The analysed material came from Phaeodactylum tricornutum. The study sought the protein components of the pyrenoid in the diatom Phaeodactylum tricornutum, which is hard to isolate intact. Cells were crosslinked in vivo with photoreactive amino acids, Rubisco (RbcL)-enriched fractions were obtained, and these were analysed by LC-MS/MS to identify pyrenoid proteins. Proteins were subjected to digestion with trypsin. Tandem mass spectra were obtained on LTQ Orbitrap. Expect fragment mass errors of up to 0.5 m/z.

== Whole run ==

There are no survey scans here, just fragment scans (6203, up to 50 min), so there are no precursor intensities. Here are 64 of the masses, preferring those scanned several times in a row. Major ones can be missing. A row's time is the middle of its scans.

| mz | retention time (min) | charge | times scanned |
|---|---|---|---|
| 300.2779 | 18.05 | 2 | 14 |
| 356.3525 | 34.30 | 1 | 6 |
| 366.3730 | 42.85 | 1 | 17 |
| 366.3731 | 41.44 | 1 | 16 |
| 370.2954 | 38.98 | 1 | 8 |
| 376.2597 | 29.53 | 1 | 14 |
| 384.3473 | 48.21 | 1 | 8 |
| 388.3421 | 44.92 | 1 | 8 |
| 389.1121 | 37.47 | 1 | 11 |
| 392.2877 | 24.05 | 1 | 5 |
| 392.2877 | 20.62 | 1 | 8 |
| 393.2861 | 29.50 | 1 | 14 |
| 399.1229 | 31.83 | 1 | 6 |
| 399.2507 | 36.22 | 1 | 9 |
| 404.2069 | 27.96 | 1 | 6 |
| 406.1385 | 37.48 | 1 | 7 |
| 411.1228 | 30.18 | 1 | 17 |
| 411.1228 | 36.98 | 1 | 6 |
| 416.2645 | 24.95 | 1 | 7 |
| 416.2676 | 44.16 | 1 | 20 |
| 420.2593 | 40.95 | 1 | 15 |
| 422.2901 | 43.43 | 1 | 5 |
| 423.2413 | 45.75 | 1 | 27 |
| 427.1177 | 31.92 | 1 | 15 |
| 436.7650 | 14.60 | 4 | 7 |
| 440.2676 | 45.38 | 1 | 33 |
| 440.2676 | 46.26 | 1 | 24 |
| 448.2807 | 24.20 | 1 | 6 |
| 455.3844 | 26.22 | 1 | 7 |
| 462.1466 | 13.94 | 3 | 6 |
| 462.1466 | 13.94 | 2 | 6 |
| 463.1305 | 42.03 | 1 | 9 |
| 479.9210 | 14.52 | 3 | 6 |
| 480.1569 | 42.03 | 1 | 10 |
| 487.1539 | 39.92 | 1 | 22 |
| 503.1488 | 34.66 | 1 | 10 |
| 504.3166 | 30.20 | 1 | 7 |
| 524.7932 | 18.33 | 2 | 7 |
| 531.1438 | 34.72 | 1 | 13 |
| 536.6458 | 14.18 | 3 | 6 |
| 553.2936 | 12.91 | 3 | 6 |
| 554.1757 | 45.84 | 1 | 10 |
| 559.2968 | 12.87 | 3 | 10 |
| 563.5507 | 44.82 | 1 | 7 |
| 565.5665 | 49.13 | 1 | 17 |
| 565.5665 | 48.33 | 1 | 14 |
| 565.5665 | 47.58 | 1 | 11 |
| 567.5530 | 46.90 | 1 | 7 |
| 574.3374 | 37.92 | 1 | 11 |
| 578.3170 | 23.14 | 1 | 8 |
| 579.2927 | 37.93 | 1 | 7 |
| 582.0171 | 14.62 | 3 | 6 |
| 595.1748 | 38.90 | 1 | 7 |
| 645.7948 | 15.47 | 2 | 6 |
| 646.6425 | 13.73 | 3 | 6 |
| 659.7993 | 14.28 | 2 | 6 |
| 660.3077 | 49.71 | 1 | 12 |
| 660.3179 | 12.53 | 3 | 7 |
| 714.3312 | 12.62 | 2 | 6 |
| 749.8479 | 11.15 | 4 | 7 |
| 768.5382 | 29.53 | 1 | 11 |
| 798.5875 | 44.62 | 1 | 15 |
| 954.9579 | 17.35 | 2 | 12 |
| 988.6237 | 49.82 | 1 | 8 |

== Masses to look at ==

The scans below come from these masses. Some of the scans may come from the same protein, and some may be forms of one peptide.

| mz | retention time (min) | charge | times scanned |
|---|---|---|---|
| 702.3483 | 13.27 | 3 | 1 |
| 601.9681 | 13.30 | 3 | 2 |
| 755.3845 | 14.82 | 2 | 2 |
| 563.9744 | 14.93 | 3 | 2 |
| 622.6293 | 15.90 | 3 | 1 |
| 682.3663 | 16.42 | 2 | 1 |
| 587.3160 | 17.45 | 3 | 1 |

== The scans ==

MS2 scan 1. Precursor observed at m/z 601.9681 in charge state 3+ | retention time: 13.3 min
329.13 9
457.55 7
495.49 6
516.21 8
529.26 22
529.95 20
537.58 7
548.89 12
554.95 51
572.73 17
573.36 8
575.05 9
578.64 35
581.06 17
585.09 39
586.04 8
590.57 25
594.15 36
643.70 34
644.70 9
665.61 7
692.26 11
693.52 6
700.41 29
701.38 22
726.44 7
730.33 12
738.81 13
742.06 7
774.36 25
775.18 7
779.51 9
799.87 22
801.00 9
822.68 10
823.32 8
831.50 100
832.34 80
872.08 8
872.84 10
Ions assigned: {"y9^2": 529.26, "y10^2 +E": 594.15, "y11^2 +V": 643.70, "y13^2 +M[+15.9949]N": 774.36, "y14^2 +D": 831.50, "y14^3": 554.95, "y15^3 +A": 578.64, "b9^2": 495.49, "b7-17": 730.33, "y12^2 or b13-18^2": 700.41}
ID: AADM[+15.9949]NVELENEGKVLR [high]
From: SHSP domain-containing protein (PTTT1_LOCUS29852, A0A8J9X3Q3)

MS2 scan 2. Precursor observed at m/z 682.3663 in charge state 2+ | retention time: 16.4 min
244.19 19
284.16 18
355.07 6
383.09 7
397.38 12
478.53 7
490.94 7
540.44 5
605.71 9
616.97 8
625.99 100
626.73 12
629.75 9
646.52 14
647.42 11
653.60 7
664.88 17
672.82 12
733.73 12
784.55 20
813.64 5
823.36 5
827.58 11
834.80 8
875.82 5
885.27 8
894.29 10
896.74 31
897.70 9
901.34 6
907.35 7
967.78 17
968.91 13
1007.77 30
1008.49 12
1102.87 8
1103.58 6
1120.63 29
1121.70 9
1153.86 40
Ions assigned: {"y2 +PK": 244.19, "y6": 646.52, "y7 +S": 733.73, "y8 +Y": 896.74, "y9 +A": 967.78, "y11 +GE": 1153.86, "y12^2 +P": 625.99, "b4": 397.38, "b10": 1007.77, "b11 +I": 1120.63, "b11-18": 1102.87, "y8 isotope": 897.70, "y9 isotope": 968.91, "b11 isotope": 1121.70}
ID: IPGEAYSFAAIPK [high]
From: Protein fucoxanthin chlorophyll a/c protein (Lhcr14, B7G503)

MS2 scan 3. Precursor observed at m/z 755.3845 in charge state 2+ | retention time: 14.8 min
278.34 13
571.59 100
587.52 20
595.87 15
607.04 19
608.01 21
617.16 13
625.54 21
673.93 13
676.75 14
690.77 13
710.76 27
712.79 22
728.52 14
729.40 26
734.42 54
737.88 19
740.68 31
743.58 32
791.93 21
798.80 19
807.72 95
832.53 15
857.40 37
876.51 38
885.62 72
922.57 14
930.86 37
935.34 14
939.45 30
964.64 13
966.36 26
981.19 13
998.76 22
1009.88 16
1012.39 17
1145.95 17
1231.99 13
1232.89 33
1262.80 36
Ions assigned: {"y5": 571.59, "y8 +DAQ": 885.62, "y9 +L": 998.76, "y10 +M[+15.9949]": 1145.95, "y11 +S": 1232.89, "y11^2": 617.16, "y12^2 +N": 673.93, "b2 +YN": 278.34, "b5 +SM[+15.9949]L": 625.54, "b6 +D": 740.68, "b8 +AQ": 939.45, "b11 +PLL": 1262.80, "b8-17": 922.57}
ID: YNSM[+15.9949]LDAQPLLTK [high]
From: Mpv17-like protein 2 (PTTT1_LOCUS23503, A0A8J9X502)

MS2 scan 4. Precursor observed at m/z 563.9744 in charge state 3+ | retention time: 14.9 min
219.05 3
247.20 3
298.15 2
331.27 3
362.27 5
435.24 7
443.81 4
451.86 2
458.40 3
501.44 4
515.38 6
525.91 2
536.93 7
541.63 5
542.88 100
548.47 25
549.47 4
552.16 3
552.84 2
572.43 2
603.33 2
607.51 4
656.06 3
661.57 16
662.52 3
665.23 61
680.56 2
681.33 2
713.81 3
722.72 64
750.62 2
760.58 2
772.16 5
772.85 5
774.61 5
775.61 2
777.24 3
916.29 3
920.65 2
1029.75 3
Ions assigned: {"y4": 435.24, "y5 +I": 548.47, "y6 +I": 661.57, "y7 +I": 774.61, "y8^2 +K": 451.86, "y12^2": 665.23, "y13^2 +D": 722.72, "y14^2 +V": 772.16, "b2 +M[+15.9949]V": 247.20, "b3 +D": 362.27, "b5 +PL": 572.43, "b9": 1029.75, "y11-18^2": 607.51, "y12-18^2": 656.06, "y5 isotope": 549.47, "y6 isotope": 662.52, "y7 isotope": 775.61}
ID: M[+15.9949]VDPLTDKIIISNSK [high]
From: Uncharacterized protein (PHATRDRAFT_47667, B7G4H1)

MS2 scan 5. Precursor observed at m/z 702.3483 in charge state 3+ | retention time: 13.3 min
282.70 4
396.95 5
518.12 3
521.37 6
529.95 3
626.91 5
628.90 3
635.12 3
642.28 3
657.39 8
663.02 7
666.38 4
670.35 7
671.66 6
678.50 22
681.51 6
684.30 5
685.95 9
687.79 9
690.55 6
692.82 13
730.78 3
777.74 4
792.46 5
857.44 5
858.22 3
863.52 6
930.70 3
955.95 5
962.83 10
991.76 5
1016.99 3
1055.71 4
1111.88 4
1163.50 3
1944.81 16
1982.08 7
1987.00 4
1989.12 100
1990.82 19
Ions assigned: {"y7": 792.46, "y7^2": 396.95, "y8 +A": 863.52, "y9 +Q": 991.76, "b12^2": 657.39, "b18^2": 962.83, "b6 or y6": 678.50}
ID: IAYTTKSYSVQANPEGGRY [fairly high]
From: Multifunctional fusion protein (rbcS, Q9TK51)

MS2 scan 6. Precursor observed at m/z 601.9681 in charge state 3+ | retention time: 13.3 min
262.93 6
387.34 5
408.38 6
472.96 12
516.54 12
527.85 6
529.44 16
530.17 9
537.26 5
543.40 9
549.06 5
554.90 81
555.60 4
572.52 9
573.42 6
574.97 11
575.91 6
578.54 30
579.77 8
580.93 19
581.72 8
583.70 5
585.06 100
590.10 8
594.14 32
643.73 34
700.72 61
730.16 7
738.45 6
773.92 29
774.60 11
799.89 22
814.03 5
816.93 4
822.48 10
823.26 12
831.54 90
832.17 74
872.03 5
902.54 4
Same precursor as scan 1 and at about the same time. Shared peaks include that scan's y9^2, y10^2, y11^2, y13^2, y14^2, y14^3 and y15^3.
Ions assigned: {"y3 +VLR": 387.34, "y5 +GK": 572.52, "y7^2 +NE": 408.38, "y8^2 +E": 472.96, "y9^2 +L": 529.44, "y10^2 +E": 594.14, "y11^2 +V": 643.73, "y12^2 +N": 700.72, "y13^2 +M[+15.9949]": 773.92, "y13^3": 516.54, "y14^2 +D": 831.54, "y14^3": 554.90, "y15^3 +A": 578.54, "y14-18^2": 822.48, "b10-18^2": 543.40}
ID: AADM[+15.9949]NVELENEGKVLR [high]
From: SHSP domain-containing protein (PTTT1_LOCUS29852, A0A8J9X3Q3)

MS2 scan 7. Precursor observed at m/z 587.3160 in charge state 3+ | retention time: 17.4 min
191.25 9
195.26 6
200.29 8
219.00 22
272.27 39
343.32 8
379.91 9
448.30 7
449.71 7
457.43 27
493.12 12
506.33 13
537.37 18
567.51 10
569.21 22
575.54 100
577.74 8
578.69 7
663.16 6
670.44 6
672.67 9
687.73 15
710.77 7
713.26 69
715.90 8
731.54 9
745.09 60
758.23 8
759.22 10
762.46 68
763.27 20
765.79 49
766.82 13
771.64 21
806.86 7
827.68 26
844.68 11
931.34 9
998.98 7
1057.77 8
Ions assigned: {"y2 +PR": 272.27, "y3 +A": 343.32, "y4 +N": 457.43, "y7^2 +ATE": 379.91, "y15^2": 771.64, "b2 +AF": 219.00, "b7": 731.54, "b8 +L": 844.68, "b11^2 +SAA": 537.37, "b15^2": 745.09, "y6-17": 670.44, "y9-18^2": 449.71, "b10-18^2": 493.12, "a2": 191.25}
ID: AFVNSLVLSAATENAPR [high]
From: Ketoreductase domain-containing protein (PTTT1_LOCUS12679, A0A8J9T1X4)

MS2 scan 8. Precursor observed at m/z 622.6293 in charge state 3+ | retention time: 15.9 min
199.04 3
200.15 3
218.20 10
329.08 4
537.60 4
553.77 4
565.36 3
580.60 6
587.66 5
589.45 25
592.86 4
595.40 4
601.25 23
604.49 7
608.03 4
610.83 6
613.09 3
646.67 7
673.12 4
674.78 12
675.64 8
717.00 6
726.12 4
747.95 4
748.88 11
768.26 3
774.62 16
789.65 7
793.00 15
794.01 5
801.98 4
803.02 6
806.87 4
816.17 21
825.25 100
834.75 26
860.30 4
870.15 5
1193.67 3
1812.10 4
Ions assigned: {"y2 +AK": 218.20, "y11^2": 646.67, "y12^2 +G": 674.78, "y14^3 +DF": 537.60, "y15^2 +G": 834.75, "b2 +TP": 199.04, "b11": 1193.67, "b15^2": 825.25, "b16^2 +A": 860.30, "b15-18^2": 816.17}
ID: TPGDFGWTLM[+15.9949]APKDDAK [high]
From: Protein fucoxanthin chlorophyll a/c protein (Lhcr14, B7G503)

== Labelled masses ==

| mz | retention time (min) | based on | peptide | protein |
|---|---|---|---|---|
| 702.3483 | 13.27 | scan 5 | IAYTTKSYSVQANPEGGRY | rbcS |
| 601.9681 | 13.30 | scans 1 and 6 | AADM[+15.9949]NVELENEGKVLR | SHSP domain-containing protein (A0A8J9X3Q3) |
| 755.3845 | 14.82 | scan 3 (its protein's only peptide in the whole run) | YNSM[+15.9949]LDAQPLLTK | Mpv17-like protein 2 (A0A8J9X502) (rests on one peptide) |
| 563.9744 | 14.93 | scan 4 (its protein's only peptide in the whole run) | M[+15.9949]VDPLTDKIIISNSK | Uncharacterized protein (B7G4H1) (rests on one peptide) |
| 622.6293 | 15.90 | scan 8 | TPGDFGWTLM[+15.9949]APKDDAK | Lhcr14 |
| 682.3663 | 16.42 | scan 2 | IPGEAYSFAAIPK | Lhcr14 |
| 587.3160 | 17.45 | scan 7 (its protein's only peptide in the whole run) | AFVNSLVLSAATENAPR | Ketoreductase domain-containing protein (A0A8J9T1X4) (rests on one peptide) |

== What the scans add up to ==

- Scans 2 and 8: 2 peptides of Protein fucoxanthin chlorophyll a/c protein (Lhcr14, B7G503). These scans cover residues 92-104 and 146-162 of its 198 residues.